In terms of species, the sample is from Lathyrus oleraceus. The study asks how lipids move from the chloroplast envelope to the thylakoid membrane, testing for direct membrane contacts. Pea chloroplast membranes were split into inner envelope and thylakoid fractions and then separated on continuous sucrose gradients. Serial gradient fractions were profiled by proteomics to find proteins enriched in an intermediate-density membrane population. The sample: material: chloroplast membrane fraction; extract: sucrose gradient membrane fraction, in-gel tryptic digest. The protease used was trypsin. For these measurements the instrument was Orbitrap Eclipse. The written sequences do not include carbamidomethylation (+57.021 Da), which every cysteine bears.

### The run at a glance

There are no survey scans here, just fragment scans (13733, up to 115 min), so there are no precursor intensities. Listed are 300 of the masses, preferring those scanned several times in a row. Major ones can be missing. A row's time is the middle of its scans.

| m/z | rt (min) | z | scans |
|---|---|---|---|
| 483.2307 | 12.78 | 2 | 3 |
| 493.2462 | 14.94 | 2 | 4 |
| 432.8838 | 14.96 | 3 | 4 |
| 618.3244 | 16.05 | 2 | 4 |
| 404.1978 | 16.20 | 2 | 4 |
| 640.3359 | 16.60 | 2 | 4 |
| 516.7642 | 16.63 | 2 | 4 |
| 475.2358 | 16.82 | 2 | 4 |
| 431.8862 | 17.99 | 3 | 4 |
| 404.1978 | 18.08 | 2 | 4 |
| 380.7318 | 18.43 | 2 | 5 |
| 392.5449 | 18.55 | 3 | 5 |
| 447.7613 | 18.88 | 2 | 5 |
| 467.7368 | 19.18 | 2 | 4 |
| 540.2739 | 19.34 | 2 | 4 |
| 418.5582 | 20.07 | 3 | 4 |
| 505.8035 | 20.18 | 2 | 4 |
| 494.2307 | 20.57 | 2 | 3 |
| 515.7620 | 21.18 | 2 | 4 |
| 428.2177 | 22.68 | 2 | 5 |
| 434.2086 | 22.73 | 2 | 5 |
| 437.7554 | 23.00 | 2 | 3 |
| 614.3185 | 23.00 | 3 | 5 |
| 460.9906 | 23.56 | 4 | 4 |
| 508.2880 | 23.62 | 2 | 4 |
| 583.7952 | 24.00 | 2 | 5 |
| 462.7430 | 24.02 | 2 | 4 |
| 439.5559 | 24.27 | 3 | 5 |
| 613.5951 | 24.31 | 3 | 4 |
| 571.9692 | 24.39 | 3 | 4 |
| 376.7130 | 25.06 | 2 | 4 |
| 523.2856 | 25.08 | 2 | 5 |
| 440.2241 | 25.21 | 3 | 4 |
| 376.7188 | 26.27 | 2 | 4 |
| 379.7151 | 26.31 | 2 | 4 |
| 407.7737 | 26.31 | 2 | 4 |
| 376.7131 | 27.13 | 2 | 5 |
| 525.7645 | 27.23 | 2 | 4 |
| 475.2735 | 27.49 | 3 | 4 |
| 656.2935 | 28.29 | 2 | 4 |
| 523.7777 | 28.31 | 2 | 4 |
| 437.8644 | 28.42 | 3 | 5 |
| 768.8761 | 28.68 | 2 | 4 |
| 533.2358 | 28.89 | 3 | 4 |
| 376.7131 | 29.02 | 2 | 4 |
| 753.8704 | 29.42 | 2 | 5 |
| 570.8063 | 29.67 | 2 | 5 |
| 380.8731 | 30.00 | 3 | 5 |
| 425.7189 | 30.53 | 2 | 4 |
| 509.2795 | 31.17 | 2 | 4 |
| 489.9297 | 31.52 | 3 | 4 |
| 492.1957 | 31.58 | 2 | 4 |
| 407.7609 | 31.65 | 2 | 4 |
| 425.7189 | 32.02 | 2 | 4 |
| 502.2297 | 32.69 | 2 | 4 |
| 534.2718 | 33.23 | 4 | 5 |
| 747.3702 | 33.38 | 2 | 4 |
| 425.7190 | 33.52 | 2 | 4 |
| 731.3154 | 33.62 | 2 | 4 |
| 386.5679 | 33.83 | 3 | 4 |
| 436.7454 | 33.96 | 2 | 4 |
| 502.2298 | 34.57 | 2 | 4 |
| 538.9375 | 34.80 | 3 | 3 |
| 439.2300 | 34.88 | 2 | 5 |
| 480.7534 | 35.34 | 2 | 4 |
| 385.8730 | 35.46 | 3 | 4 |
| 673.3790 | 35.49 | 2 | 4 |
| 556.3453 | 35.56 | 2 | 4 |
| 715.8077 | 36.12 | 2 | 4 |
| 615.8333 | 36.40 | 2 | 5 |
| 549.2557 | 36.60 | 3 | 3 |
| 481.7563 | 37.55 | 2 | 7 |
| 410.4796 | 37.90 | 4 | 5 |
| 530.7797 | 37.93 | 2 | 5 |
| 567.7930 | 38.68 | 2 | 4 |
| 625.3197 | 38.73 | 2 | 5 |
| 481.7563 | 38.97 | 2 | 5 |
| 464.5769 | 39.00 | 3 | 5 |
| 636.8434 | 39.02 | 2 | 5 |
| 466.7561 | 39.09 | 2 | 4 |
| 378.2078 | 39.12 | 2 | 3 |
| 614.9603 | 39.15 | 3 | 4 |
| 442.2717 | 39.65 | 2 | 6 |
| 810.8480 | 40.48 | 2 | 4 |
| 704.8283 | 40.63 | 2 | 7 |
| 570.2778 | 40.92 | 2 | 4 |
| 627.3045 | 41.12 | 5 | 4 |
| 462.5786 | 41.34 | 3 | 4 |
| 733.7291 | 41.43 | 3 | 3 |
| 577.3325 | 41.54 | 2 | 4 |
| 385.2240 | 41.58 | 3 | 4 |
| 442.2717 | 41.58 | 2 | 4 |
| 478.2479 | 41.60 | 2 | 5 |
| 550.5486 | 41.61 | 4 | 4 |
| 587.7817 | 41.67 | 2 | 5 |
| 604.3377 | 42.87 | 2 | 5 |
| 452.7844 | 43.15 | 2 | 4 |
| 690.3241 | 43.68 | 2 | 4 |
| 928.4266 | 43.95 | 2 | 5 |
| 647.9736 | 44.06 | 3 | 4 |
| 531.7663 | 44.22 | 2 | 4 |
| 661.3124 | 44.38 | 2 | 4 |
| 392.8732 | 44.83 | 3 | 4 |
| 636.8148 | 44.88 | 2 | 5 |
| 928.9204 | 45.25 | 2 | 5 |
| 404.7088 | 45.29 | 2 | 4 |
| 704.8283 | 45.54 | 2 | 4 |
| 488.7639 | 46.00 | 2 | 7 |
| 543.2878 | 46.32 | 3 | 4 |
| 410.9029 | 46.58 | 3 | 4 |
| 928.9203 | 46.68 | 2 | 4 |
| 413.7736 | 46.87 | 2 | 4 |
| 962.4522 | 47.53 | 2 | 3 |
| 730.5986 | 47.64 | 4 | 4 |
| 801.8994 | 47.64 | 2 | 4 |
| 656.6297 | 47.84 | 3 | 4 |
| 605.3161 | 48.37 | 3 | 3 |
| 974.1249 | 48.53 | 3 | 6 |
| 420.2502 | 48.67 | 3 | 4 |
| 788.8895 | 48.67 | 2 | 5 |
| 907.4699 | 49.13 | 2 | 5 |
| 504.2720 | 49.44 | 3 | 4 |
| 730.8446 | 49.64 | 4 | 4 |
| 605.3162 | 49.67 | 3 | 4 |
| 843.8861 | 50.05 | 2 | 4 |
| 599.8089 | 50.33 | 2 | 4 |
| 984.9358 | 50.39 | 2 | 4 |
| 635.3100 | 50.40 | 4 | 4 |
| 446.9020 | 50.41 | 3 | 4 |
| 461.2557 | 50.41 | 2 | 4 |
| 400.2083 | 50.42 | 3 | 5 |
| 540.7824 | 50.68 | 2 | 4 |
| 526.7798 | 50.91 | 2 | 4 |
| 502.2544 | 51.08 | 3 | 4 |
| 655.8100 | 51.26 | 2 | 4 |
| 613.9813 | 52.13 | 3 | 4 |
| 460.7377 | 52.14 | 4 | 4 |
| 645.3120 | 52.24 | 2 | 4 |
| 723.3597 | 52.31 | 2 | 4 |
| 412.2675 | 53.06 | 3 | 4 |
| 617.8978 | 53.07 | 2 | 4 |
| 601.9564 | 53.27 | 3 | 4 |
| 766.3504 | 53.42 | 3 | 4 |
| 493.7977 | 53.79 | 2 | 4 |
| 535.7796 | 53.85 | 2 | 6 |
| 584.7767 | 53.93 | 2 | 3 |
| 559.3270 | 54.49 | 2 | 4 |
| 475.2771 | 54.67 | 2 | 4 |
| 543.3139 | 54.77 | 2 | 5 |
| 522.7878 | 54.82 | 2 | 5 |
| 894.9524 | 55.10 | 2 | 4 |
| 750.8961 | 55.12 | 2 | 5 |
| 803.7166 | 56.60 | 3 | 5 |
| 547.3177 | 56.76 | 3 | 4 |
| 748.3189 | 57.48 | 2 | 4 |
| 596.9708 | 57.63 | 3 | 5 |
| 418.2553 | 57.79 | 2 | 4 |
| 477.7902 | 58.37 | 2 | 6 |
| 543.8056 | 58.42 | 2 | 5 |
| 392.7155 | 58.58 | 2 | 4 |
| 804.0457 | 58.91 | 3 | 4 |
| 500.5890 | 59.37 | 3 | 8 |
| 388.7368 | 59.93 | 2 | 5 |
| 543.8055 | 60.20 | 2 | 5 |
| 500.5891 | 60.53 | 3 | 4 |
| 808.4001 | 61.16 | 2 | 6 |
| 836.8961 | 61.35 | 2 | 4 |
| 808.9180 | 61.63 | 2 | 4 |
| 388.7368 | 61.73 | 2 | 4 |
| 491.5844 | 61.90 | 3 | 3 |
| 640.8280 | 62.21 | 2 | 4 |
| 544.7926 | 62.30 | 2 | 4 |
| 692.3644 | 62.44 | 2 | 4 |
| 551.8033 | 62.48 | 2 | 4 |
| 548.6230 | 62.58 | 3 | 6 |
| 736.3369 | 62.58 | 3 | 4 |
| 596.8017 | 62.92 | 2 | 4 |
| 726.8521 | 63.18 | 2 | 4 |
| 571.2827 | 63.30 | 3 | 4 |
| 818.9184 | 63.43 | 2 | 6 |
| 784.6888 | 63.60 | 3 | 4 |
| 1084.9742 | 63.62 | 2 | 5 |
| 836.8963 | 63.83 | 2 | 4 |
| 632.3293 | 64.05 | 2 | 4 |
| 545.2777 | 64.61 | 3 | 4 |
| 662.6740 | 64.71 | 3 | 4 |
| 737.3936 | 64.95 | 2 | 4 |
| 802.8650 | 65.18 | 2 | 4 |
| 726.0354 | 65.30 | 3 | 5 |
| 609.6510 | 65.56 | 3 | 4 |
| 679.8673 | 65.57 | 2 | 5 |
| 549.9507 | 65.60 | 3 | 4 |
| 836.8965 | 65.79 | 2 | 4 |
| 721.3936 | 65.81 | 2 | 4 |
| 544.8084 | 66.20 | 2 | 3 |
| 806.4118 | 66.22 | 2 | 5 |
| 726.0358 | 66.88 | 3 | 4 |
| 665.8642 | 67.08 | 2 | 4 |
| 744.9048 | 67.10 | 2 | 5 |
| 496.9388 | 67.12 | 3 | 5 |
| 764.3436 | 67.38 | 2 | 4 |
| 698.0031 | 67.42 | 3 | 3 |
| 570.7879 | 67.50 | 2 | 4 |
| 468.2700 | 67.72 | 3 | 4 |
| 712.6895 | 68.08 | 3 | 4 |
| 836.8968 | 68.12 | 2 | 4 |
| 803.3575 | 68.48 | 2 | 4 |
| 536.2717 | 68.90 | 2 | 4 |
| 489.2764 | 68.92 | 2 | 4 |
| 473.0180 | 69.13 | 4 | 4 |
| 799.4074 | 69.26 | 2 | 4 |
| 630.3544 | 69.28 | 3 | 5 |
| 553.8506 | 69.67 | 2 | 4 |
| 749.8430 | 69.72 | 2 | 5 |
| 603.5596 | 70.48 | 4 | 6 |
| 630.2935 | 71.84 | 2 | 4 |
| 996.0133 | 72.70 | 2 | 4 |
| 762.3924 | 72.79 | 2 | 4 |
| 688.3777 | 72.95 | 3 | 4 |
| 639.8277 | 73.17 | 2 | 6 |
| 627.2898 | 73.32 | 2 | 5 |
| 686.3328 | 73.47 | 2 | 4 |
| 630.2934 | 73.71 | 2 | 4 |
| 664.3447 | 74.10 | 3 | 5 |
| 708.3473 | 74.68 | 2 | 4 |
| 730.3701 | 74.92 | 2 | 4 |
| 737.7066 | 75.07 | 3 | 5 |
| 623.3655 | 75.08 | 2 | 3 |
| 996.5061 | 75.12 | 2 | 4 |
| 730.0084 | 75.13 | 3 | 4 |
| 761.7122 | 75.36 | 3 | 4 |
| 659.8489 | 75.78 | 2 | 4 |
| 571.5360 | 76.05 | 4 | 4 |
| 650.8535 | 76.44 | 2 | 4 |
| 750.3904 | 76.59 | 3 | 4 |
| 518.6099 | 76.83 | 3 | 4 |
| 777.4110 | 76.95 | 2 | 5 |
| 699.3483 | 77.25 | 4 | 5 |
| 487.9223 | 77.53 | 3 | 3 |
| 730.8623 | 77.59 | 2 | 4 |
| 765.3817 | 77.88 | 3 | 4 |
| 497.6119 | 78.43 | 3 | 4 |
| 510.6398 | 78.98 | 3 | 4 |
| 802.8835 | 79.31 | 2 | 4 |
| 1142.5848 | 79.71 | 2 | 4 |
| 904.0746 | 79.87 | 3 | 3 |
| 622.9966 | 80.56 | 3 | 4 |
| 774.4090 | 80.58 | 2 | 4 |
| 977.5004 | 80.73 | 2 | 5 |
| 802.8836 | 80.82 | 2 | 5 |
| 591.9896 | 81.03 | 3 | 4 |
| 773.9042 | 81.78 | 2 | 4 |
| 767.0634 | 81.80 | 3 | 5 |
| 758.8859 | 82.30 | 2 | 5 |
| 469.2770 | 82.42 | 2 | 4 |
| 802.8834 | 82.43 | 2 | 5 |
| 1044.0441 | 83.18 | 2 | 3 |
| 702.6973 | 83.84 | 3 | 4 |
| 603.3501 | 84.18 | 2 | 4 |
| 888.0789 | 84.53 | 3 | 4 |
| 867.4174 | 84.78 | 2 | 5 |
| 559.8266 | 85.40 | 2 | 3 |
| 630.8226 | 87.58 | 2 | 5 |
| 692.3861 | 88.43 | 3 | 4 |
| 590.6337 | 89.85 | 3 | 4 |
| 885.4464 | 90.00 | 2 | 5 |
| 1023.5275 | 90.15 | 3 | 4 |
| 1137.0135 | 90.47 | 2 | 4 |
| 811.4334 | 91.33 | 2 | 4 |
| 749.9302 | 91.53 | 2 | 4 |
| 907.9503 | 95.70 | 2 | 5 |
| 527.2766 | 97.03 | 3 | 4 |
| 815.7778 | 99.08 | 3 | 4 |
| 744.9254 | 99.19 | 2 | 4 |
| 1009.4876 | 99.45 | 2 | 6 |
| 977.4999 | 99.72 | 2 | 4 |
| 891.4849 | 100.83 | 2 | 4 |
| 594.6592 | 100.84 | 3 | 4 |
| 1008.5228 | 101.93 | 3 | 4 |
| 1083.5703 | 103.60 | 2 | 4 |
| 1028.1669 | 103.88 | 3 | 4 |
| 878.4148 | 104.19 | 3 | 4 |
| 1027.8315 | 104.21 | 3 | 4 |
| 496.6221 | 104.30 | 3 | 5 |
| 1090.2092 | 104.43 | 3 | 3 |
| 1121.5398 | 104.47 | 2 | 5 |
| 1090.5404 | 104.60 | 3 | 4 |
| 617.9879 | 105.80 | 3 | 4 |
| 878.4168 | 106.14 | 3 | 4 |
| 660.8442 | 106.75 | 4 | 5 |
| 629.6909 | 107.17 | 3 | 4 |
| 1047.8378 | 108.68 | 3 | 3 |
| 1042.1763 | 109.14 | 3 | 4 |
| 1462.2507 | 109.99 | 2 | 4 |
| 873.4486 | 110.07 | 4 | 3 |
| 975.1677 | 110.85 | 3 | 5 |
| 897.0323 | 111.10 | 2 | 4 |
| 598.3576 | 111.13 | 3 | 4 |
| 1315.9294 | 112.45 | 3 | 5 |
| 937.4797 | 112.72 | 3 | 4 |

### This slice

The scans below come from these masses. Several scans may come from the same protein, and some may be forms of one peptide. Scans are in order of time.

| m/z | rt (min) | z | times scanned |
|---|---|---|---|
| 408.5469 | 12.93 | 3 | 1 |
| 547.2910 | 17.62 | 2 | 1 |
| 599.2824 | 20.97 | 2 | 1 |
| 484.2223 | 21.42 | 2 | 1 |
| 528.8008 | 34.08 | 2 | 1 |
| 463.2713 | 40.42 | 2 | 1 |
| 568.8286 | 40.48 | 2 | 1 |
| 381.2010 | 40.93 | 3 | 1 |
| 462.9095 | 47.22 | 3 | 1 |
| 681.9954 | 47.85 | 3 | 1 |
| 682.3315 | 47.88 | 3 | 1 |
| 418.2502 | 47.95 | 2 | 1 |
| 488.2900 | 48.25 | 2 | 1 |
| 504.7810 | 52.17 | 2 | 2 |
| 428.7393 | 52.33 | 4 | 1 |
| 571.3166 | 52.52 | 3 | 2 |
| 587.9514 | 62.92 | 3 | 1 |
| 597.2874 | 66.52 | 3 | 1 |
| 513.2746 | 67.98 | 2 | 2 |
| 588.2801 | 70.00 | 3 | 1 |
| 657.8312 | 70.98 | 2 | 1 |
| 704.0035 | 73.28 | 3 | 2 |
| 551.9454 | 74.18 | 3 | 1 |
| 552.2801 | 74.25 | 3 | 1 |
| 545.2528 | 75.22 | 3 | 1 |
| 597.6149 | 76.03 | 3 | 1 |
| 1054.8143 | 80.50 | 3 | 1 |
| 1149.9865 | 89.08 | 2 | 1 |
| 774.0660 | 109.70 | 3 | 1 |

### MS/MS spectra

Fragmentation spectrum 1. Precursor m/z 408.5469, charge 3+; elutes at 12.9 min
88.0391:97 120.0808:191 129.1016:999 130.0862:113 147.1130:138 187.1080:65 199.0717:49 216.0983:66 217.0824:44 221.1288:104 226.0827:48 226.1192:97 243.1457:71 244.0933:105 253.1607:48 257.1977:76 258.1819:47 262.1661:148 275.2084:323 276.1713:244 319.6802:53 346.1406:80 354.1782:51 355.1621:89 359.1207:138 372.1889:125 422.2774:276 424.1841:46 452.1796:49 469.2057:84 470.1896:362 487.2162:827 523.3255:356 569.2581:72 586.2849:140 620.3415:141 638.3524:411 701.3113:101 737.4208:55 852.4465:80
What it could be:
* KNEDVDTFKK, confident, 99%
Fragment matches: Imm-D (88.0391), Imm-F (120.0808), y1-H2O (129.1016), y1-NH3 (130.0862), y1 (147.1130), int. DT-H2O (199.0717), int. NE-CO (216.0983), int. DT (217.0824), int. NE-H2O (226.0827), b2-NH3 (226.1192), b2 (243.1457), int. NE (244.0933), y4-H2O^2+ (253.1607), y2-H2O (257.1977), y2-NH3 (258.1819), y4^2+ (262.1661), y2 (275.2084), int. FK (276.1713), y5^2+ (319.6802), b3-H2O (354.1782), b3-NH3 (355.1621), int. NED (359.1207), b3 (372.1889), y3 (422.2774), b4-H2O (469.2057), b4-NH3 (470.1896), b4 (487.2162), y4 (523.3255), b5-NH3 (569.2581), b5 (586.2849), y5-H2O (620.3415), y5 (638.3524), b6 (701.3113), y6 (737.4208), y7 (852.4465)

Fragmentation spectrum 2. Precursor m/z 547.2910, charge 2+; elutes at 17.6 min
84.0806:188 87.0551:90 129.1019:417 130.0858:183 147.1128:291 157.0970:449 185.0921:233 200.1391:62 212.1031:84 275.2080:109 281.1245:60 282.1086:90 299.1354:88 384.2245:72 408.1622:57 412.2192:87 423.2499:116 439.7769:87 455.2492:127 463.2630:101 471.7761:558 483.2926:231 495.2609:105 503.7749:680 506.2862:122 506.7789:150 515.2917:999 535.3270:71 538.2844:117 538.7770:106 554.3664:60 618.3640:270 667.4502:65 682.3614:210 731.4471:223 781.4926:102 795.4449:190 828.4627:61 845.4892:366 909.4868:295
What it could be:
* SPNLM[Oxidation]M[Oxidation]LKK, confident, 99%
Fragment matches: Imm-K-NH3 (84.0806), Imm-N (87.0551), y1-H2O (129.1019), y1-NH3 (130.0858), y1 (147.1128), a2 (157.0970), b2 (185.0921), int. PN (212.1031), y2 (275.2080), b3-H2O (281.1245), b3-NH3 (282.1086), b3 (299.1354), a4 (384.2245), int. LM[Oxidation]M[Oxidation] (408.1622), b4 (412.2192), y7-CH4SO^2+ (423.2499), y7^2+ (455.2492), y8-CH4SO^2+ (471.7761), y8-NH3^2+ (495.2609), y8^2+ (503.7749), parent-CH4SO^2+ (515.2917), y4 (535.3270), parent-H2O^2+ (538.2844), parent-NH3^2+ (538.7770), y5-CH4SO (618.3640), y5 (682.3614), y6-CH4SO (731.4471), y6 (795.4449), y7-CH4SO (845.4892), y7 (909.4868)

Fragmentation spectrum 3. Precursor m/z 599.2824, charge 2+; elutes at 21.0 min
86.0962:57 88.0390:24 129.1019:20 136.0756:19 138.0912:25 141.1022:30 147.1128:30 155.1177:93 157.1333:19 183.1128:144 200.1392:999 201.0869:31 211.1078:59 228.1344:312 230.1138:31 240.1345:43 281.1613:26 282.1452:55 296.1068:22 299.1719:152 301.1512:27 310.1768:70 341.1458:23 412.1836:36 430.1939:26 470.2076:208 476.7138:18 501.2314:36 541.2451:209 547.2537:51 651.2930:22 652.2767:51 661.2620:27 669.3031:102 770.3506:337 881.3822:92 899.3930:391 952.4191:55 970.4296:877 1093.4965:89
What it could be:
* NLAETQACYK, confident, 99%
Fragment matches: Imm-L/I (86.0962), y1-H2O (129.1019), Imm-Y (136.0756), y1 (147.1128), a2 (200.1392), int. AE (201.0869), b2-NH3 (211.1078), b2 (228.1344), int. TQ (230.1138), b3-H2O (281.1613), b3-NH3 (282.1452), b3 (299.1719), int. TQA (301.1512), y2 (310.1768), int. AETQ (430.1939), y3 (470.2076), y8-H2O^2+ (476.7138), y4 (541.2451), y5-NH3 (652.2767), y5 (669.3031), y6 (770.3506), y7-H2O (881.3822), y7 (899.3930), y8-H2O (952.4191), y8 (970.4296)

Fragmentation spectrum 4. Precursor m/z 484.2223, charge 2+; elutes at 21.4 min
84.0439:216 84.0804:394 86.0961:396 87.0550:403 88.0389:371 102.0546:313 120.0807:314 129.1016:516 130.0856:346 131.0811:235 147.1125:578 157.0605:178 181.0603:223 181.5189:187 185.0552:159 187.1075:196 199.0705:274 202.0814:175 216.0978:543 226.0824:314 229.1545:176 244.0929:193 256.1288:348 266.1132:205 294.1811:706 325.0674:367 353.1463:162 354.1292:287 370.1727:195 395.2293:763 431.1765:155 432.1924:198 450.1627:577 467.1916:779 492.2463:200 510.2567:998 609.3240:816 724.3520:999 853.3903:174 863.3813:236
What it could be:
* NEDVDTFK, confident, 99%
Fragment matches: Imm-E-H2O (84.0439), Imm-K-NH3 (84.0804), a1 (87.0550), Imm-D (88.0389), Imm-E (102.0546), Imm-F (120.0807), y1-H2O (129.1016), y1-NH3 (130.0856), y1 (147.1125), a2 (216.0978), b2-H2O (226.0824), b2 (244.0929), y2 (294.1811), y3 (395.2293), int. DVDT (431.1765), y4-H2O (492.2463), y4 (510.2567), y5 (609.3240), y6 (724.3520), y7 (853.3903)

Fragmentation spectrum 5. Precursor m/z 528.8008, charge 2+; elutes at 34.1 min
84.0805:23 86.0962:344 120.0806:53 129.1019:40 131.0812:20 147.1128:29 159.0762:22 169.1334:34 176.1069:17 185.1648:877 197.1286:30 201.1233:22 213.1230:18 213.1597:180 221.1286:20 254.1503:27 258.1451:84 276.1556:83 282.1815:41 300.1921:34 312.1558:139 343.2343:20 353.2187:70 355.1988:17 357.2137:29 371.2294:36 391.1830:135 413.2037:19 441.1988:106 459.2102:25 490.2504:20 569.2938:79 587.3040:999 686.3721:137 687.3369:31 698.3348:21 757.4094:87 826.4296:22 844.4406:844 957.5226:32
What it could be:
* VISAVPVDEK, confident, 99%
Fragment matches: Imm-K-NH3 (84.0805), Imm-L/I (86.0962), y1-H2O (129.1019), int. SA-CO (131.0812), y1 (147.1128), int. SA (159.0762), int. VP-CO (169.1334), a2 (185.1648), int. VP (197.1286), int. IS (201.1233), b2 (213.1597), y2-H2O (258.1451), y2 (276.1556), b3-H2O (282.1815), b3 (300.1921), int. PVD (312.1558), a4 (343.2343), b4-H2O (353.2187), int. SAVP (355.1988), b4 (371.2294), y3 (391.1830), int. PVDE (441.1988), y4 (490.2504), y5-H2O (569.2938), y5 (587.3040), y6 (686.3721), y7 (757.4094), y8-H2O (826.4296), y8 (844.4406), y9 (957.5226)

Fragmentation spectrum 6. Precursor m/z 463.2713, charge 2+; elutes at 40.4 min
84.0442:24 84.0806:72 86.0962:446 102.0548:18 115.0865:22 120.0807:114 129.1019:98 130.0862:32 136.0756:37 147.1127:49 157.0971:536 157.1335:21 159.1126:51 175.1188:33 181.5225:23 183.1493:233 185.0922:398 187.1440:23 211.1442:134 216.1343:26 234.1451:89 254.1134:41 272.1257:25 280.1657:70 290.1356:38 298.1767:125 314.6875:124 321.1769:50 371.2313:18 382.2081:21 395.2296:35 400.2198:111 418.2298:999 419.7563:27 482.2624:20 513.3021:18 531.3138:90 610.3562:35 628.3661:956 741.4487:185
What it could be:
* VTPPIVGDK, confident, 98%
Fragment matches: Imm-K-NH3 (84.0806), Imm-L/I (86.0962), y1-H2O (129.1019), y1-NH3 (130.0862), y1 (147.1127), int. VG (157.0971), int. PI-CO (183.1493), int. PI (211.1442), int. VGD (272.1257), b3-H2O (280.1657), b3 (298.1767), y6^2+ (314.6875), b4 (395.2296), y4-H2O (400.2198), y4 (418.2298), int. PIVGD (482.2624), y5-H2O (513.3021), y5 (531.3138), y6-H2O (610.3562), y6 (628.3661)

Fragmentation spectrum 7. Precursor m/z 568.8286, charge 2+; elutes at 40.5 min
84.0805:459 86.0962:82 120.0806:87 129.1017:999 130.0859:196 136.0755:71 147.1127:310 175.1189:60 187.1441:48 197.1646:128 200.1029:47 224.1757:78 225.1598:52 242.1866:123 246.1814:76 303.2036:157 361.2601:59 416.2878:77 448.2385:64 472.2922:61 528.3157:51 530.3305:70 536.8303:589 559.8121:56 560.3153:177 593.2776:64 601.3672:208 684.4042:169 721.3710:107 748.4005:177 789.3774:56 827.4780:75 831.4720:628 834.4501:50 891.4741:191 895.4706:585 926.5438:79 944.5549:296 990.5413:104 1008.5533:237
What it could be:
* KLFM[Oxidation]ANIGVK, confident, 99%
Fragment matches: Imm-K-NH3 (84.0805), Imm-L/I (86.0962), Imm-F (120.0806), y1-H2O (129.1017), y1-NH3 (130.0859), y1 (147.1127), b2-H2O (224.1757), b2-NH3 (225.1598), b2 (242.1866), y2 (246.1814), y3 (303.2036), a3 (361.2601), y4 (416.2878), y8^2+ (448.2385), b4-CH4SO (472.2922), y5 (530.3305), parent-CH4SO^2+ (536.8303), parent-NH3^2+ (560.3153), y6 (601.3672), y7-CH4SO (684.4042), b6 (721.3710), y7 (748.4005), b8-CH4SO (827.4780), y8-CH4SO (831.4720), b7 (834.4501), b8 (891.4741), y8 (895.4706), b9-CH4SO (926.5438), y9-CH4SO (944.5549), b9 (990.5413), y9 (1008.5533)

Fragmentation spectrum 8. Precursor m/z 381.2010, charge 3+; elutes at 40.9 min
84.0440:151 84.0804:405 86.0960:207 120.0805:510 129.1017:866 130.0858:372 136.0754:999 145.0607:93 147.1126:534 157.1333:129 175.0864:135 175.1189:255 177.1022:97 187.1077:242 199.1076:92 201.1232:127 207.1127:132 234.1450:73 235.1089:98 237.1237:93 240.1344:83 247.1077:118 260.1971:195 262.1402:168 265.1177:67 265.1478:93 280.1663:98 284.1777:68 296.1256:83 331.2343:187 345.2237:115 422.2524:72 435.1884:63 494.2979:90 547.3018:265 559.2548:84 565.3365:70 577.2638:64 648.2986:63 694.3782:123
What it could be:
* N[Deamidated]GFKEAYAIK, fairly confident, 95%
Fragment matches: Imm-E-H2O (84.0440), Imm-K-NH3 (84.0804), Imm-L/I (86.0960), Imm-F (120.0805), y1-H2O (129.1017), y1-NH3 (130.0858), Imm-Y (136.0754), a2 (145.0607), y1 (147.1126), int. AY-CO (207.1127), int. AY (235.1089), y2 (260.1971), y3 (331.2343), int. EAYA (435.1884), y4 (494.2979), b5-H2O (559.2548), y5 (565.3365), b5 (577.2638), b6 (648.2986), y6 (694.3782)

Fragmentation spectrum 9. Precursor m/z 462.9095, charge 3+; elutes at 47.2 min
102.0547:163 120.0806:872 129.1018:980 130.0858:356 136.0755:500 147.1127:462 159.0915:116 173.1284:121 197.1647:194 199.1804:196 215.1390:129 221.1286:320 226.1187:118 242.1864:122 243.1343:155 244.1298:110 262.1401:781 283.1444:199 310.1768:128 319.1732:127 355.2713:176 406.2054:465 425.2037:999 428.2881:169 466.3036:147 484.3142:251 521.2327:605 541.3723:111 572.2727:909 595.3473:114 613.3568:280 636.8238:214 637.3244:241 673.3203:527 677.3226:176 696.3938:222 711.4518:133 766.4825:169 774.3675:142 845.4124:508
What it could be:
* KLLEETTFYDK, confident, 99%
Fragment matches: Imm-E (102.0547), Imm-F (120.0806), y1-H2O (129.1018), y1-NH3 (130.0858), Imm-Y (136.0755), y1 (147.1127), int. LE-CO (215.1390), b2 (242.1864), int. LE (243.1343), y2-H2O (244.1298), y2 (262.1401), b3 (355.2713), y3 (425.2037), b4-H2O (466.3036), b4 (484.3142), y4 (572.2727), b5-H2O (595.3473), b5 (613.3568), y5 (673.3203), b6-H2O (696.3938), y6 (774.3675)
Likely interfering peptide: ISLKVPAGVDSGSR (3+, m/z 462.60): y3 (319.1732), y4 (406.2054), y5 (521.2327), b5 (541.3723), y7 (677.3226), b8 (766.4825), y9 (845.4124)

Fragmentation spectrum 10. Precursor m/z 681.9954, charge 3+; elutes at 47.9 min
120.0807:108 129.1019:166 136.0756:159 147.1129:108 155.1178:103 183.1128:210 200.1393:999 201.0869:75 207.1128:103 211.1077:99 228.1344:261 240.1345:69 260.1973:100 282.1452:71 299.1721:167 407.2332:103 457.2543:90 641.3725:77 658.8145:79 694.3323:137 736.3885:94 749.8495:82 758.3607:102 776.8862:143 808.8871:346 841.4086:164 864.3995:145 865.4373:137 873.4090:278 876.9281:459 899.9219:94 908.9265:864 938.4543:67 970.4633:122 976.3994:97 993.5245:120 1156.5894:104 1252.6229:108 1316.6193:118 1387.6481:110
Compared with scan 3, this peptide measures about 846.41 Da heavier. Shared peaks include scan 3's b2, b3 and y1. Moved by the same mass: scan 3's y2 to 1156.5894 (y9 here), y3 to 1316.6193 (y10 here), y4 to 1387.6481 (y11 here).
What it could be:
* NLAETQACYKETEVM[Oxidation]LK, confident, 99%
Fragment matches: y1-H2O (129.1019), Imm-Y (136.0756), y1 (147.1129), a2 (200.1393), int. AE (201.0869), b2-NH3 (211.1077), b2 (228.1344), y2 (260.1973), b3-NH3 (282.1452), b3 (299.1721), y3 (407.2332), y10^2+ (658.8145), y11^2+ (694.3323), y6 (736.3885), y12-NH3^2+ (749.8495), y12^2+ (758.3607), y13-CH4SO^2+ (776.8862), y13^2+ (808.8871), y14-CH4SO^2+ (841.4086), y14-H2O^2+ (864.3995), y7 (865.4373), y14^2+ (873.4090), y15-CH4SO^2+ (876.9281), y15-H2O^2+ (899.9219), y15^2+ (908.9265), y8 (993.5245), y9 (1156.5894), y10-CH4SO (1252.6229), y10 (1316.6193), y11 (1387.6481)

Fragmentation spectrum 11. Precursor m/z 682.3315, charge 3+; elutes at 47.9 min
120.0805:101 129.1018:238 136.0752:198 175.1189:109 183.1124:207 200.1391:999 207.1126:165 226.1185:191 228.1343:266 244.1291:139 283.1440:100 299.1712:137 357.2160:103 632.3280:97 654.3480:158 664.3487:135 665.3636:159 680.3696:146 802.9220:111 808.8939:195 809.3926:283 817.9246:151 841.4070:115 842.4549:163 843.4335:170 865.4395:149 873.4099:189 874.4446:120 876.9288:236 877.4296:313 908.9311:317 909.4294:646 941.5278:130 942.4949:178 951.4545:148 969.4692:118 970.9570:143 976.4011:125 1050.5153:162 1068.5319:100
What it could be:
* NLAETQACYKETEVM[Oxidation]LK picked at isotope +1, leaning, 70%
Fragment matches: y1-H2O (129.1018), Imm-Y (136.0752), a2 (200.1391), b2 (228.1343), b3 (299.1712), y13^2+ (808.8939), y13^2+ isotope (809.3926), y14-CH4SO^2+ (841.4070), y7 (865.4395), y14^2+ (873.4099), y15-CH4SO^2+ (876.9288), y15-CH4SO^2+ isotope (877.4296), y15^2+ (908.9311), y15^2+ isotope (909.4294)

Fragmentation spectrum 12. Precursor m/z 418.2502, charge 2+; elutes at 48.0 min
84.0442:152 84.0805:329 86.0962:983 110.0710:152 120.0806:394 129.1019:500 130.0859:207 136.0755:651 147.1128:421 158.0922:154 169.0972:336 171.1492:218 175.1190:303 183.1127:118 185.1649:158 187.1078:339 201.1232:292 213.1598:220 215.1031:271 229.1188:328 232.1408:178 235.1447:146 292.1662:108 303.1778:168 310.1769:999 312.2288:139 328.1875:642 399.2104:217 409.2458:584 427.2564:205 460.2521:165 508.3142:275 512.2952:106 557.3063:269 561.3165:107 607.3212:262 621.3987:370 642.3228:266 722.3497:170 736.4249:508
What it could be:
* VDLVVYK, confident, 99%
Fragment matches: Imm-K-NH3 (84.0805), Imm-L/I (86.0962), y1-H2O (129.1019), y1-NH3 (130.0859), Imm-Y (136.0755), y1 (147.1128), int. LV-CO (185.1649), a2 (187.1078), int. DL-CO (201.1232), int. LV (213.1598), b2 (215.1031), int. DL (229.1188), y2-H2O (292.1662), y2 (310.1769), int. LVV (312.2288), b3 (328.1875), y3 (409.2458), b4 (427.2564), y4 (508.3142), y5 (621.3987), y6 (736.4249)

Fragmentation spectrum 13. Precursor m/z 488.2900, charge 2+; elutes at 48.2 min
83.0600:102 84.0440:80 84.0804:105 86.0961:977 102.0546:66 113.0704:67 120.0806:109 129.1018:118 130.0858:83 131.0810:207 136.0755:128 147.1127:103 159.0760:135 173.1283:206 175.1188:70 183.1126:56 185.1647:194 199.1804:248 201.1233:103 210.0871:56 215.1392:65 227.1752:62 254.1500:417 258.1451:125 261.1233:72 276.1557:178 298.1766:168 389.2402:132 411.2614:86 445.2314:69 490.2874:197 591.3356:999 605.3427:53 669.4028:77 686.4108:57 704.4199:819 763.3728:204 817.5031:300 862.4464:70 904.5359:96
What it could be:
* ASLITTIEK, confident, 99%
Fragment matches: Imm-E-H2O (84.0440), Imm-K-NH3 (84.0804), Imm-L/I (86.0961), Imm-E (102.0546), y1-H2O (129.1018), y1-NH3 (130.0858), a2 (131.0810), y1 (147.1127), b2 (159.0760), int. SL-CO (173.1283), int. SL-H2O (183.1126), int. LI-CO (199.1804), int. SL (201.1233), int. IT (215.1392), int. LI (227.1752), b3-H2O (254.1500), y2-H2O (258.1451), y2 (276.1557), y3 (389.2402), int. TTIE (445.2314), y4 (490.2874), y5 (591.3356), y6-H2O (686.4108), y6 (704.4199), y7 (817.5031), y8 (904.5359)

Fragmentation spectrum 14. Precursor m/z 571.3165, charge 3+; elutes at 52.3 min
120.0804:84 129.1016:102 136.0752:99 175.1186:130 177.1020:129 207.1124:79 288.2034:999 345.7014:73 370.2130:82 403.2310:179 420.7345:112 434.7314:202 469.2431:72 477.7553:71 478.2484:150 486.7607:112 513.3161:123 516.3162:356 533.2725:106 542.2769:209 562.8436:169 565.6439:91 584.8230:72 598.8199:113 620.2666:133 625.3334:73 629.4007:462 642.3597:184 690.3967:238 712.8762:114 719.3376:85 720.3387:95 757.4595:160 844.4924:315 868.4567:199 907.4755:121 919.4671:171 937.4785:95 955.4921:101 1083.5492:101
What it could be:
* KLRDEPESQLLDIR, confident, 99%
Fragment matches: y1 (175.1186), y2 (288.2034), b6^2+ (370.2130), y3 (403.2310), b7^2+ (434.7314), b8-H2O^2+ (469.2431), b8^2+ (478.2484), b4 (513.3161), y4 (516.3162), b9-H2O^2+ (533.2725), b9^2+ (542.2769), parent-NH3^3+ (565.6439), b10^2+ (598.8199), b5-NH3 (625.3334), y5 (629.4007), b5 (642.3597), b12^2+ (712.8762), y6 (757.4595), y7 (844.4924), b7 (868.4567), b8-H2O (937.4785), b8 (955.4921), b9 (1083.5492)

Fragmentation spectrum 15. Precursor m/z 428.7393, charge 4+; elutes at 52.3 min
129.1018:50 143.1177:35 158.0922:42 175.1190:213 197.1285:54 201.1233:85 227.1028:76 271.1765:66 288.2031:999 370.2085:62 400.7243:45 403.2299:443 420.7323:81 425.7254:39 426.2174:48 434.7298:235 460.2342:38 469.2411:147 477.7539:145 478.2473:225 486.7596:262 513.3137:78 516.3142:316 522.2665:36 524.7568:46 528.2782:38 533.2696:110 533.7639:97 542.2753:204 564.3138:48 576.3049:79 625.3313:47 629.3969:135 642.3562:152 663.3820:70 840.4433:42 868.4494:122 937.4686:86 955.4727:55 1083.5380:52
Same neutral mass as scan 14, at another charge and at about the same time. Recurring here: scan 14's b8^2+, b9, b9^2+, y1, y2, y3, y4 and y5.
What it could be:
* KLRDEPESQLLDIR, confident, 99%
Fragment matches: y1-NH3 (158.0922), y1 (175.1190), int. EP (227.1028), y2-NH3 (271.1765), y2 (288.2031), b6^2+ (370.2085), y3 (403.2299), b7-H2O^2+ (425.7254), b7-NH3^2+ (426.2174), b7^2+ (434.7298), b8-H2O^2+ (469.2411), b8^2+ (478.2473), b4 (513.3137), y4 (516.3142), b9-H2O^2+ (533.2696), b9-NH3^2+ (533.7639), b9^2+ (542.2753), b5-NH3 (625.3313), y5 (629.3969), b5 (642.3562), b7 (868.4494), b8-H2O (937.4686), b9 (1083.5380)

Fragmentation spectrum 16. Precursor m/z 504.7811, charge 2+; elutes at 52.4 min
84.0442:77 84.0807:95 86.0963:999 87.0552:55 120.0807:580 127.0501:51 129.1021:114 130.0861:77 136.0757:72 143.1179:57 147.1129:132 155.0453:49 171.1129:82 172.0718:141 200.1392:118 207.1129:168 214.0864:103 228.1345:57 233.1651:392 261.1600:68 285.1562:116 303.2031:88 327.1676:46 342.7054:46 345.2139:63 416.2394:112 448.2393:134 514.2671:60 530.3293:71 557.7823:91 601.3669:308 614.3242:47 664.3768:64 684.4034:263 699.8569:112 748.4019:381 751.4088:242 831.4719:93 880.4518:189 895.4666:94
Compared with scan 7, the neutral mass is about 128.10 Da lighter. Recurring here: that scan's y1, y3, y5, y6, y7, y8 and y8^2+.
What it could be:
* LFM[Oxidation]ANIGVK, confident, 99%
Fragment matches: Imm-K-NH3 (84.0807), Imm-L/I (86.0963), Imm-N (87.0552), Imm-F (120.0807), y1-H2O (129.1021), y1-NH3 (130.0861), int. IG-CO (143.1179), y1 (147.1129), int. IG (171.1129), int. NI-CO (200.1392), int. NI (228.1345), a2 (233.1651), b2 (261.1600), int. NIG (285.1562), y3 (303.2031), y8-CH4SO^2+ (416.2394), y8^2+ (448.2393), y5 (530.3293), y6 (601.3669), y7-CH4SO (684.4034), y7 (748.4019), y8-CH4SO (831.4719), y8 (895.4666)

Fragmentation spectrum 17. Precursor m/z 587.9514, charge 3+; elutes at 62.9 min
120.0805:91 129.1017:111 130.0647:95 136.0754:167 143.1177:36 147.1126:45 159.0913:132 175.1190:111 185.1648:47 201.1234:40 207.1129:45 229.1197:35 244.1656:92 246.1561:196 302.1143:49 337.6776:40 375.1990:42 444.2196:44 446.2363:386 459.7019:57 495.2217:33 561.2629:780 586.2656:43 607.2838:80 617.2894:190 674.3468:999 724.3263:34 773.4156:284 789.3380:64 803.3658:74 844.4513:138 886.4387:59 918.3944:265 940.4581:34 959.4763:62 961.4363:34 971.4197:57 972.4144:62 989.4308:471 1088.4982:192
What it could be:
* KNGTTDWDAVIDAEAR, confident, 99%
Fragment matches: Imm-W (159.0913), y1 (175.1190), int. ID-CO (201.1234), int. ID (229.1197), y2 (246.1561), int. DW (302.1143), y6^2+ (337.6776), y3 (375.1990), y4 (446.2363), b8^2+ (459.7019), b9^2+ (495.2217), y5 (561.2629), b6 (617.2894), y6 (674.3468), y7 (773.4156), b7 (803.3658), y8 (844.4513), b8 (918.3944), y9 (959.4763), a9 (961.4363), b9-H2O (971.4197), b9-NH3 (972.4144), b9 (989.4308), b10 (1088.4982)

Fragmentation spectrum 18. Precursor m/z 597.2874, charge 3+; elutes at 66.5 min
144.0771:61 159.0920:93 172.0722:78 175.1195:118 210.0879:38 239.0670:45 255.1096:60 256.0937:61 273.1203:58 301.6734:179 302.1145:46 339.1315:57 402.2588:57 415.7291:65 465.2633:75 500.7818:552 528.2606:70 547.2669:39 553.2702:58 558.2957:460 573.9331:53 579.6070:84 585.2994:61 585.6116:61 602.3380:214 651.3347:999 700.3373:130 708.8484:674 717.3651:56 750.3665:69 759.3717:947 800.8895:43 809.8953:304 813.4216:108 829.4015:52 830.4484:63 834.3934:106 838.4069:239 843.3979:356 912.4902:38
What it could be:
* NGTTDWDAVIDAEARR, confident, 99%
Fragment matches: a2 (144.0771), Imm-W (159.0920), b2 (172.0722), y1 (175.1195), b3-H2O (255.1096), b3-NH3 (256.0937), b3 (273.1203), y5^2+ (301.6734), int. DW (302.1145), y3 (402.2588), y7^2+ (415.7291), y8^2+ (465.2633), y9^2+ (500.7818), y10^2+ (558.2957), y5 (602.3380), y11^2+ (651.3347), y6-NH3 (700.3373), y12^2+ (708.8484), y6 (717.3651), y13-H2O^2+ (750.3665), y13^2+ (759.3717), y14-H2O^2+ (800.8895), y14^2+ (809.8953), y7-NH3 (813.4216), y15-H2O^2+ (829.4015), y7 (830.4484), y15^2+ (838.4069), y8-NH3 (912.4902)

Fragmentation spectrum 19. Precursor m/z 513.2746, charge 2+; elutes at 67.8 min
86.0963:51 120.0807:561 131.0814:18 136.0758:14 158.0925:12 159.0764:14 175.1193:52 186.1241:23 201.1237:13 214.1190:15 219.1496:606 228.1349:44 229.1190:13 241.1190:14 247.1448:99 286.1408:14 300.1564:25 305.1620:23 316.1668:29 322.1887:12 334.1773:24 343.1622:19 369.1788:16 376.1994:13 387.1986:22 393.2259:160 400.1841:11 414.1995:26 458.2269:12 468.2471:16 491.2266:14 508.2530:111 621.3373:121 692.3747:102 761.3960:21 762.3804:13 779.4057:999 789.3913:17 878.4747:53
What it could be:
* FVSAIDAFR, confident, 99%
Fragment matches: Imm-L/I (86.0963), Imm-F (120.0807), int. SA-CO (131.0814), y1-NH3 (158.0925), int. SA (159.0764), y1 (175.1193), int. ID-CO (201.1237), a2 (219.1496), int. ID (229.1190), b2 (247.1448), int. AID (300.1564), y2-NH3 (305.1620), b3-H2O (316.1668), y2 (322.1887), b3 (334.1773), y3-NH3 (376.1994), y3 (393.2259), y4-NH3 (491.2266), y4 (508.2530), y5 (621.3373), y6 (692.3747), y7-H2O (761.3960), y7-NH3 (762.3804), y7 (779.4057), y8 (878.4747)

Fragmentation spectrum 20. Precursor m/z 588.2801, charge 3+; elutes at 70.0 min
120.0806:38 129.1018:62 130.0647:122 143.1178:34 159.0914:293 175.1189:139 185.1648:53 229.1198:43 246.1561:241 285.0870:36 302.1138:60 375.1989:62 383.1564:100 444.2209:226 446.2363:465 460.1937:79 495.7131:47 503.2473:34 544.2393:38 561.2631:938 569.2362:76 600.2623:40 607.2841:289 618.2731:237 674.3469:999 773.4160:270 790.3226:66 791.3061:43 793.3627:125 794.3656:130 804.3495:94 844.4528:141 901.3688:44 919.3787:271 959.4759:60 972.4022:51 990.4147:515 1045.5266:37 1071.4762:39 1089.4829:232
Relative to scan 17, the neutral mass is about 0.99 Da heavier. Shared peaks include scan 17's y2, y3, y4, y5, y6, y7, y8 and y9. Shifted by that mass, divided by the ion's charge: that scan's b6 to 618.2731, b7 to 804.3495, b8 to 919.3787, b8^2+ to 460.1937, b9 to 990.4147.
What it could be:
* KN[Deamidated]GTTDWDAVIDAEAR, fairly confident, 95%
Fragment matches: Imm-W (159.0914), y1 (175.1189), int. ID (229.1198), y2 (246.1561), int. DW (302.1138), y3 (375.1989), y4 (446.2363), b8^2+ (460.1937), b9^2+ (495.7131), b5 (503.2473), y5-NH3 (544.2393), y5 (561.2631), b6-H2O (600.2623), b6 (618.2731), y6 (674.3469), y7 (773.4160), b7 (804.3495), y8 (844.4528), b8-H2O (901.3688), b8 (919.3787), y9 (959.4759), b9-H2O (972.4022), b9 (990.4147), b10-H2O (1071.4762), b10 (1089.4829)

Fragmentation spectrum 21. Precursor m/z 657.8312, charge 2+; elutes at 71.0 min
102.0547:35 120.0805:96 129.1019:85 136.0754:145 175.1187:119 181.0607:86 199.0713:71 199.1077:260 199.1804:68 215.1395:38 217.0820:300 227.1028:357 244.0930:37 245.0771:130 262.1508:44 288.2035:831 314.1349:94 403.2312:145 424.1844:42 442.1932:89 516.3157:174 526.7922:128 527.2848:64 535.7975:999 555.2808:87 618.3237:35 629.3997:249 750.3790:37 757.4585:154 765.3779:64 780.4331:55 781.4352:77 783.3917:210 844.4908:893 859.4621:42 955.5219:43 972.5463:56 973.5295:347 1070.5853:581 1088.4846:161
Relative to scan 14, the neutral mass is about 397.28 Da lighter. Recurring here: that scan's y1, y2, y3, y4, y5, y6 and y7. Shifted by that mass: scan 14's b5 to 245.0771 (b2 here).
What it could be:
* DEPESQLLDIR, confident, 99%
Fragment matches: Imm-E (102.0547), y1 (175.1187), int. EP-CO (199.1077), a2 (217.0820), int. EP (227.1028), b2 (245.0771), y2 (288.2035), a3 (314.1349), y3 (403.2312), int. PESQ (442.1932), y4 (516.3157), y9-H2O^2+ (526.7922), y9-NH3^2+ (527.2848), y9^2+ (535.7975), int. PESQL (555.2808), y5 (629.3997), y6 (757.4585), y7 (844.4908), y8-H2O (955.5219), y8 (973.5295), y9 (1070.5853)

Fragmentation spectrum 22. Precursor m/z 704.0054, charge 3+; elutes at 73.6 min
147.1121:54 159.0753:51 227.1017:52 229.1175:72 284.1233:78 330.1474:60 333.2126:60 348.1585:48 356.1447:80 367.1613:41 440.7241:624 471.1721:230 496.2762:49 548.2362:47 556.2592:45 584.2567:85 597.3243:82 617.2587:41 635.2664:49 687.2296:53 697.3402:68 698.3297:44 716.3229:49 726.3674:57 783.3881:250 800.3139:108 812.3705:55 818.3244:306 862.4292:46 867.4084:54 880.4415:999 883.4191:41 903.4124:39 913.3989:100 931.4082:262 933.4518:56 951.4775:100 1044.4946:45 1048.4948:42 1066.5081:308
What it could be: no reliable match
A peptide near this m/z would explain some peaks: ISM[Oxidation]PEEDLLNAPGETYSVK (3+, m/z 703.67): y1 (147.1121), y3 (333.2126), b3 (348.1585), y4 (496.2762), y5 (597.3243), y6 (726.3674), y7 (783.3881), b7 (818.3244), y8 (880.4415), b8 (931.4082), y9 (951.4775), b9 (1044.4946)

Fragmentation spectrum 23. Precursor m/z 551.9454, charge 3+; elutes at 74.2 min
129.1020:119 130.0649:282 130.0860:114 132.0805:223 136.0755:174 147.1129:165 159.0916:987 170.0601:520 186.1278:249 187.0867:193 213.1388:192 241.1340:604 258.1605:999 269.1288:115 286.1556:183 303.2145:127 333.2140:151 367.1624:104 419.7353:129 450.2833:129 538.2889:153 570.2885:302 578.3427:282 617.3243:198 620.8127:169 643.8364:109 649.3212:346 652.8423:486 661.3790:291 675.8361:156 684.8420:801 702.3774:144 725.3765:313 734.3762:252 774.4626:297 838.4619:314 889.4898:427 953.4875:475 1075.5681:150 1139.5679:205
What it could be:
* WVAGTWDLM[Oxidation]QFRK, confident, 99%
Fragment matches: y1-H2O (129.1020), y1-NH3 (130.0860), y1 (147.1129), Imm-W (159.0916), a2 (258.1605), b2 (286.1556), y2 (303.2145), y6^2+ (419.7353), y3 (450.2833), y8-CH4SO^2+ (538.2889), y8^2+ (570.2885), y4 (578.3427), y10-CH4SO^2+ (617.3243), y9^2+ (620.8127), y10^2+ (649.3212), y11-CH4SO^2+ (652.8423), y5-CH4SO (661.3790), y11-H2O^2+ (675.8361), y11^2+ (684.8420), y12-CH4SO^2+ (702.3774), y5 (725.3765), y12^2+ (734.3762), y6-CH4SO (774.4626), y6 (838.4619), y7-CH4SO (889.4898), y7 (953.4875), y8-CH4SO (1075.5681), y8 (1139.5679)

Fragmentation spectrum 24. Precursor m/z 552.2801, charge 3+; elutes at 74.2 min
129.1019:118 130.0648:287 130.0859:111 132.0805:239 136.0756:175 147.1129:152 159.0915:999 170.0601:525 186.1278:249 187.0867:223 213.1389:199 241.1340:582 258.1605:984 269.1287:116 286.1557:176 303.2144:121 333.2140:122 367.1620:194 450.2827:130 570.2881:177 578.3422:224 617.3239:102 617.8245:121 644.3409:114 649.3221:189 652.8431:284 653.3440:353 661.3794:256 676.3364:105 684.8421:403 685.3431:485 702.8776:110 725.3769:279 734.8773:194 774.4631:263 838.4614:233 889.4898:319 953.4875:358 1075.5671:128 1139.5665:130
What it could be:
* WVAGTWDLM[Oxidation]QFRK picked at isotope +1, confident, 99%
Fragment matches: y1-H2O (129.1019), y1-NH3 (130.0859), y1 (147.1129), Imm-W (159.0915), a2 (258.1605), b2 (286.1557), y2 (303.2144), y3 (450.2827), y8^2+ (570.2881), y4 (578.3422), y10-CH4SO^2+ (617.3239), y10-CH4SO^2+ isotope (617.8245), y10^2+ (649.3221), y11-CH4SO^2+ (652.8431), y11-CH4SO^2+ isotope (653.3440), y5-CH4SO (661.3794), y11^2+ (684.8421), y11^2+ isotope (685.3431), y5 (725.3769), y6-CH4SO (774.4631), y6 (838.4614), y7-CH4SO (889.4898), y7 (953.4875), y8-CH4SO (1075.5671), y8 (1139.5665)

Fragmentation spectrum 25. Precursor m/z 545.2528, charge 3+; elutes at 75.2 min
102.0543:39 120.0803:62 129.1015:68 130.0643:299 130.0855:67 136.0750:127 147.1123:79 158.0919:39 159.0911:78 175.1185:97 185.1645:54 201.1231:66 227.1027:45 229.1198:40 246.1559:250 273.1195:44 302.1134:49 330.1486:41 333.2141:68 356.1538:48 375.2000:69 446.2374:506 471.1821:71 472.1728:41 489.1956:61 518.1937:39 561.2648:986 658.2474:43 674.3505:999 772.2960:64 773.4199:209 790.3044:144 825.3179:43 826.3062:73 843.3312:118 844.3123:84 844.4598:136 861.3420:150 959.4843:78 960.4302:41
Compared with scan 17, this peptide measures about 128.10 Da lighter. The peaks in common include scan 17's y2, y3, y4, y5, y6, y7, y8 and y9. Shifted by that mass: that scan's b6 to 489.1956 (b5 here), b8 to 790.3044 (b7 here), b9 to 861.3420 (b8 here).
What it could be:
* NGTTDWDAVIDAEAR, confident, 99%
Fragment matches: Imm-E (102.0543), y1-NH3 (158.0919), Imm-W (159.0911), y1 (175.1185), int. ID-CO (201.1231), int. ID (229.1198), y2 (246.1559), b3 (273.1195), int. DW (302.1134), b4-H2O (356.1538), y3 (375.2000), y4 (446.2374), b5-H2O (471.1821), b5-NH3 (472.1728), b5 (489.1956), int. TDWD (518.1937), y5 (561.2648), b6-NH3 (658.2474), y6 (674.3505), b7-H2O (772.2960), y7 (773.4199), b7 (790.3044), b8-H2O (843.3312), b8-NH3 (844.3123), y8 (844.4598), b8 (861.3420), y9 (959.4843)

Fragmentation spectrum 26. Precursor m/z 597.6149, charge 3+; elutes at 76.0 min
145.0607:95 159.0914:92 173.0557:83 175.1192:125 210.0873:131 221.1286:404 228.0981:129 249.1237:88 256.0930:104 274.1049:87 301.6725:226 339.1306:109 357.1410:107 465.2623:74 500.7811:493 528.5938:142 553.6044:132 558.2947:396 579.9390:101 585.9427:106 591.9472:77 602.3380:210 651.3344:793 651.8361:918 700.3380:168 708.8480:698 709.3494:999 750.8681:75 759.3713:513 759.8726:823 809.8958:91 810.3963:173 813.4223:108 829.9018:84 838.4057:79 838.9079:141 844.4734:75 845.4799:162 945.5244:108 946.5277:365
Compared with scan 18, this peptide measures about 0.98 Da heavier. Recurring here: that scan's y8^2+, y9^2+, y10^2+, y11^2+, y12^2+, y13^2+, y14^2+ and y15^2+. Shifted by that mass: that scan's b2 to 173.0557, b3 to 274.1049.
What it could be:
* N[Deamidated]GTTDWDAVIDAEARR, confident, 98%
Fragment matches: a2 (145.0607), Imm-W (159.0914), b2 (173.0557), y1 (175.1192), b3-H2O (256.0930), b3 (274.1049), y5^2+ (301.6725), b4-H2O (357.1410), y8^2+ (465.2623), y9^2+ (500.7811), y10^2+ (558.2947), y5 (602.3380), y11^2+ (651.3344), y11^2+ isotope (651.8361), y6-NH3 (700.3380), y12^2+ (708.8480), y12^2+ isotope (709.3494), y13^2+ (759.3713), y13^2+ isotope (759.8726), y14^2+ (809.8958), y14^2+ isotope (810.3963), y7-NH3 (813.4223), y15^2+ (838.4057), y15^2+ isotope (838.9079)

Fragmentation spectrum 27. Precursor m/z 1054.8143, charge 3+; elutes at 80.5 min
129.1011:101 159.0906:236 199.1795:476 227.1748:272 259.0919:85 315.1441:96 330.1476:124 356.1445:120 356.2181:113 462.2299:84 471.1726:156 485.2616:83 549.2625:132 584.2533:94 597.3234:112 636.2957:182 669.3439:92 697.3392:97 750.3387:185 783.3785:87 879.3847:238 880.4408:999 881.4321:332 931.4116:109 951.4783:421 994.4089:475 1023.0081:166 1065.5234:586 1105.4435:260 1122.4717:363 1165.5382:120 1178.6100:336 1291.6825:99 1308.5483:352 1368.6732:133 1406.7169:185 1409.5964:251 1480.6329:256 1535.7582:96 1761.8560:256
What it could be:
* LLEETTFYDKQWQATWQDENSSNSNK, confident, 99%
Fragment matches: y1-H2O (129.1011), Imm-W (159.0906), a2 (199.1795), b2 (227.1748), int. EE (259.0919), int. QW (315.1441), b3 (356.2181), y4 (462.2299), b4 (485.2616), y5 (549.2625), y6 (636.2957), b6-H2O (669.3439), y7 (750.3387), y8 (879.3847), y9 (994.4089), y10-NH3 (1105.4435), y10 (1122.4717), y11 (1308.5483), b11 (1368.6732), y12 (1409.5964), y13 (1480.6329)
Likely interfering peptide: ISM[Oxidation]PEEDLLNAPGETYSVK (2+, m/z 1055.01): y5 (597.3234), y8 (880.4408), b8 (931.4116), y9 (951.4783), y10 (1065.5234), y11 (1178.6100), y13 (1406.7169), y14 (1535.7582), y16 (1761.8560)

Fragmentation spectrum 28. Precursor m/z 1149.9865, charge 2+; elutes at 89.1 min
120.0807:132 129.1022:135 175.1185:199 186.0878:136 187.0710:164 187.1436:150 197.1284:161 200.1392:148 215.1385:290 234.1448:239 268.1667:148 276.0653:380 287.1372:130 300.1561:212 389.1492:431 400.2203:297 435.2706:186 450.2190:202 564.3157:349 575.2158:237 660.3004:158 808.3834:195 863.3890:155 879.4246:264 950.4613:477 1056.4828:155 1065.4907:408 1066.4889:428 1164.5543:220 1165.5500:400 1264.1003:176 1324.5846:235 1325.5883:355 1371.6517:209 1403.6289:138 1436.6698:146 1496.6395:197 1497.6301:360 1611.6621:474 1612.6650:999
What it could be: none found

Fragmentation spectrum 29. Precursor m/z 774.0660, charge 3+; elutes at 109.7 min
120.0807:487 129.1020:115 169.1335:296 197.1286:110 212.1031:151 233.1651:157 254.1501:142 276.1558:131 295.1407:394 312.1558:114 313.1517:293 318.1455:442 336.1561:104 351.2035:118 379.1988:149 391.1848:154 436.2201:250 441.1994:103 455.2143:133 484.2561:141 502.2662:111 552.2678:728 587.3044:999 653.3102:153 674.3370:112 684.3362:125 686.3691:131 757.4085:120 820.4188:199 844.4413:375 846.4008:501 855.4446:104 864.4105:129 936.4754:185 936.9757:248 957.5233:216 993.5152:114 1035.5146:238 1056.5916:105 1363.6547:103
Relative to scan 5, the neutral mass is about 1263.59 Da heavier. Recurring here: that scan's y2, y3, y5, y6, y7, y8 and y9.
What it could be:
* STFIYFDFDKVISAVPVDEK, confident, 99%
Fragment matches: Imm-F (120.0807), y1-H2O (129.1020), y2 (276.1558), int. PVD (312.1558), b3-H2O (318.1455), b3 (336.1561), y3 (391.1848), int. PVDE (441.1994), y5 (587.3044), y6 (686.3691), y7 (757.4085), y8 (844.4413), y16^2+ (936.4754), y16^2+ isotope (936.9757), y9 (957.5233), y10 (1056.5916), b11 (1363.6547)

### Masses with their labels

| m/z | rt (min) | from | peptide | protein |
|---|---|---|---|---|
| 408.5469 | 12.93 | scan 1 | KNEDVDTFKK | Uncharacterized protein (A0A9D4XFB2) |
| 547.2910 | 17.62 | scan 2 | SPNLM[Oxidation]M[Oxidation]LKK | Rhodanese-like domain-containing protein 4A, chloroplastic (A0A9D4Y122) |
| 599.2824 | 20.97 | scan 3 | NLAETQACYK | Uncharacterized protein (A0A9D5AHJ7) |
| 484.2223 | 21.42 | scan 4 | NEDVDTFK | Uncharacterized protein (A0A9D4XFB2) |
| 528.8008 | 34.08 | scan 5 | VISAVPVDEK | Uncharacterized protein (A0A9D5AHJ7) |
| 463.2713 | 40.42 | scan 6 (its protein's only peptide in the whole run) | VTPPIVGDK | Uncharacterized protein (A0A9D4Y5S4) (rests on one peptide) |
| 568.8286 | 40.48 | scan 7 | KLFM[Oxidation]ANIGVK | Uncharacterized protein (A0A9D5AHJ7) |
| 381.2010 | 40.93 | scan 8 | N[Deamidated]GFKEAYAIK | Rhodanese-like domain-containing protein 4A, chloroplastic (A0A9D4Y122) |
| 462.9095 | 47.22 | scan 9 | KLLEETTFYDK | Uncharacterized protein (A0A9D4XFB2) |
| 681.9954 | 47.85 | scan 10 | NLAETQACYKETEVM[Oxidation]LK | Uncharacterized protein (A0A9D5AHJ7) |
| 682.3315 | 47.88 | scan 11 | NLAETQACYKETEVM[Oxidation]LK picked at isotope +1 (uncertain) | Uncharacterized protein (A0A9D5AHJ7), if the peptide is right |
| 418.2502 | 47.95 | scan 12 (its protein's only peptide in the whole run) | VDLVVYK | Swr complex subunit (A0A9D5AAZ8) (rests on one peptide) |
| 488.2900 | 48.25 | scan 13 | ASLITTIEK | Thioredoxin domain-containing protein (A0A9D4X1I9) |
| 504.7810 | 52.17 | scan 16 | LFM[Oxidation]ANIGVK | Uncharacterized protein (A0A9D5AHJ7) |
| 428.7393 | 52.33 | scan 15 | KLRDEPESQLLDIR | Rhodanese-like domain-containing protein 4A, chloroplastic (A0A9D4Y122) |
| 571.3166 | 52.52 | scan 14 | KLRDEPESQLLDIR | Rhodanese-like domain-containing protein 4A, chloroplastic (A0A9D4Y122) |
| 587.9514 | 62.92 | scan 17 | KNGTTDWDAVIDAEAR | Uncharacterized protein (A0A9D4XFB2) |
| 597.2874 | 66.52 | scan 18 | NGTTDWDAVIDAEARR | Uncharacterized protein (A0A9D4XFB2) |
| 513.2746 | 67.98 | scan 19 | FVSAIDAFR | Rhodanese-like domain-containing protein 4A, chloroplastic (A0A9D4Y122) |
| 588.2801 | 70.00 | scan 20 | KN[Deamidated]GTTDWDAVIDAEAR | Uncharacterized protein (A0A9D4XFB2) |
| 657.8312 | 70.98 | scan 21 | DEPESQLLDIR | Rhodanese-like domain-containing protein 4A, chloroplastic (A0A9D4Y122) |
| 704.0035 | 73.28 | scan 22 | unknown | - |
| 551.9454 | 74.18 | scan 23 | WVAGTWDLM[Oxidation]QFRK | Uncharacterized protein (A0A9D4XFB2) |
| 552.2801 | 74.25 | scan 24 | WVAGTWDLM[Oxidation]QFRK picked at isotope +1 | Uncharacterized protein (A0A9D4XFB2) |
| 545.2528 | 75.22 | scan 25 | NGTTDWDAVIDAEAR | Uncharacterized protein (A0A9D4XFB2) |
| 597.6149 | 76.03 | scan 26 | N[Deamidated]GTTDWDAVIDAEARR | Uncharacterized protein (A0A9D4XFB2) |
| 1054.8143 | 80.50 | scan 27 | LLEETTFYDKQWQATWQDENSSNSNK | Uncharacterized protein (A0A9D4XFB2) |
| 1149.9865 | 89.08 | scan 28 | unknown | - |
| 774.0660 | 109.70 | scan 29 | STFIYFDFDKVISAVPVDEK | Uncharacterized protein (A0A9D5AHJ7) |

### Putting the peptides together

- Scans 1, 4, 9, 17, 18, 20, 23, 24, 25, 26 and 27: 8 peptides of Uncharacterized protein (KIW84_042323, A0A9D4XFB2). These scans cover residues 99-127 and 216-251 of its 251 residues.
- Scans 2, 8, 14, 15, 19 and 21: 5 peptides of Rhodanese-like domain-containing protein 4A, chloroplastic (KIW84_033341, A0A9D4Y122). These scans cover residues 132-154, 164-172 and 223-232 of its 342 residues.
- Scans 3, 5, 7, 10, 16 and 29: 6 peptides of Uncharacterized protein (KIW84_057006, A0A9D5AHJ7). These scans cover residues 112-121, 157-176 and 201-217 of its 230 residues. Scan 11 may belong here too.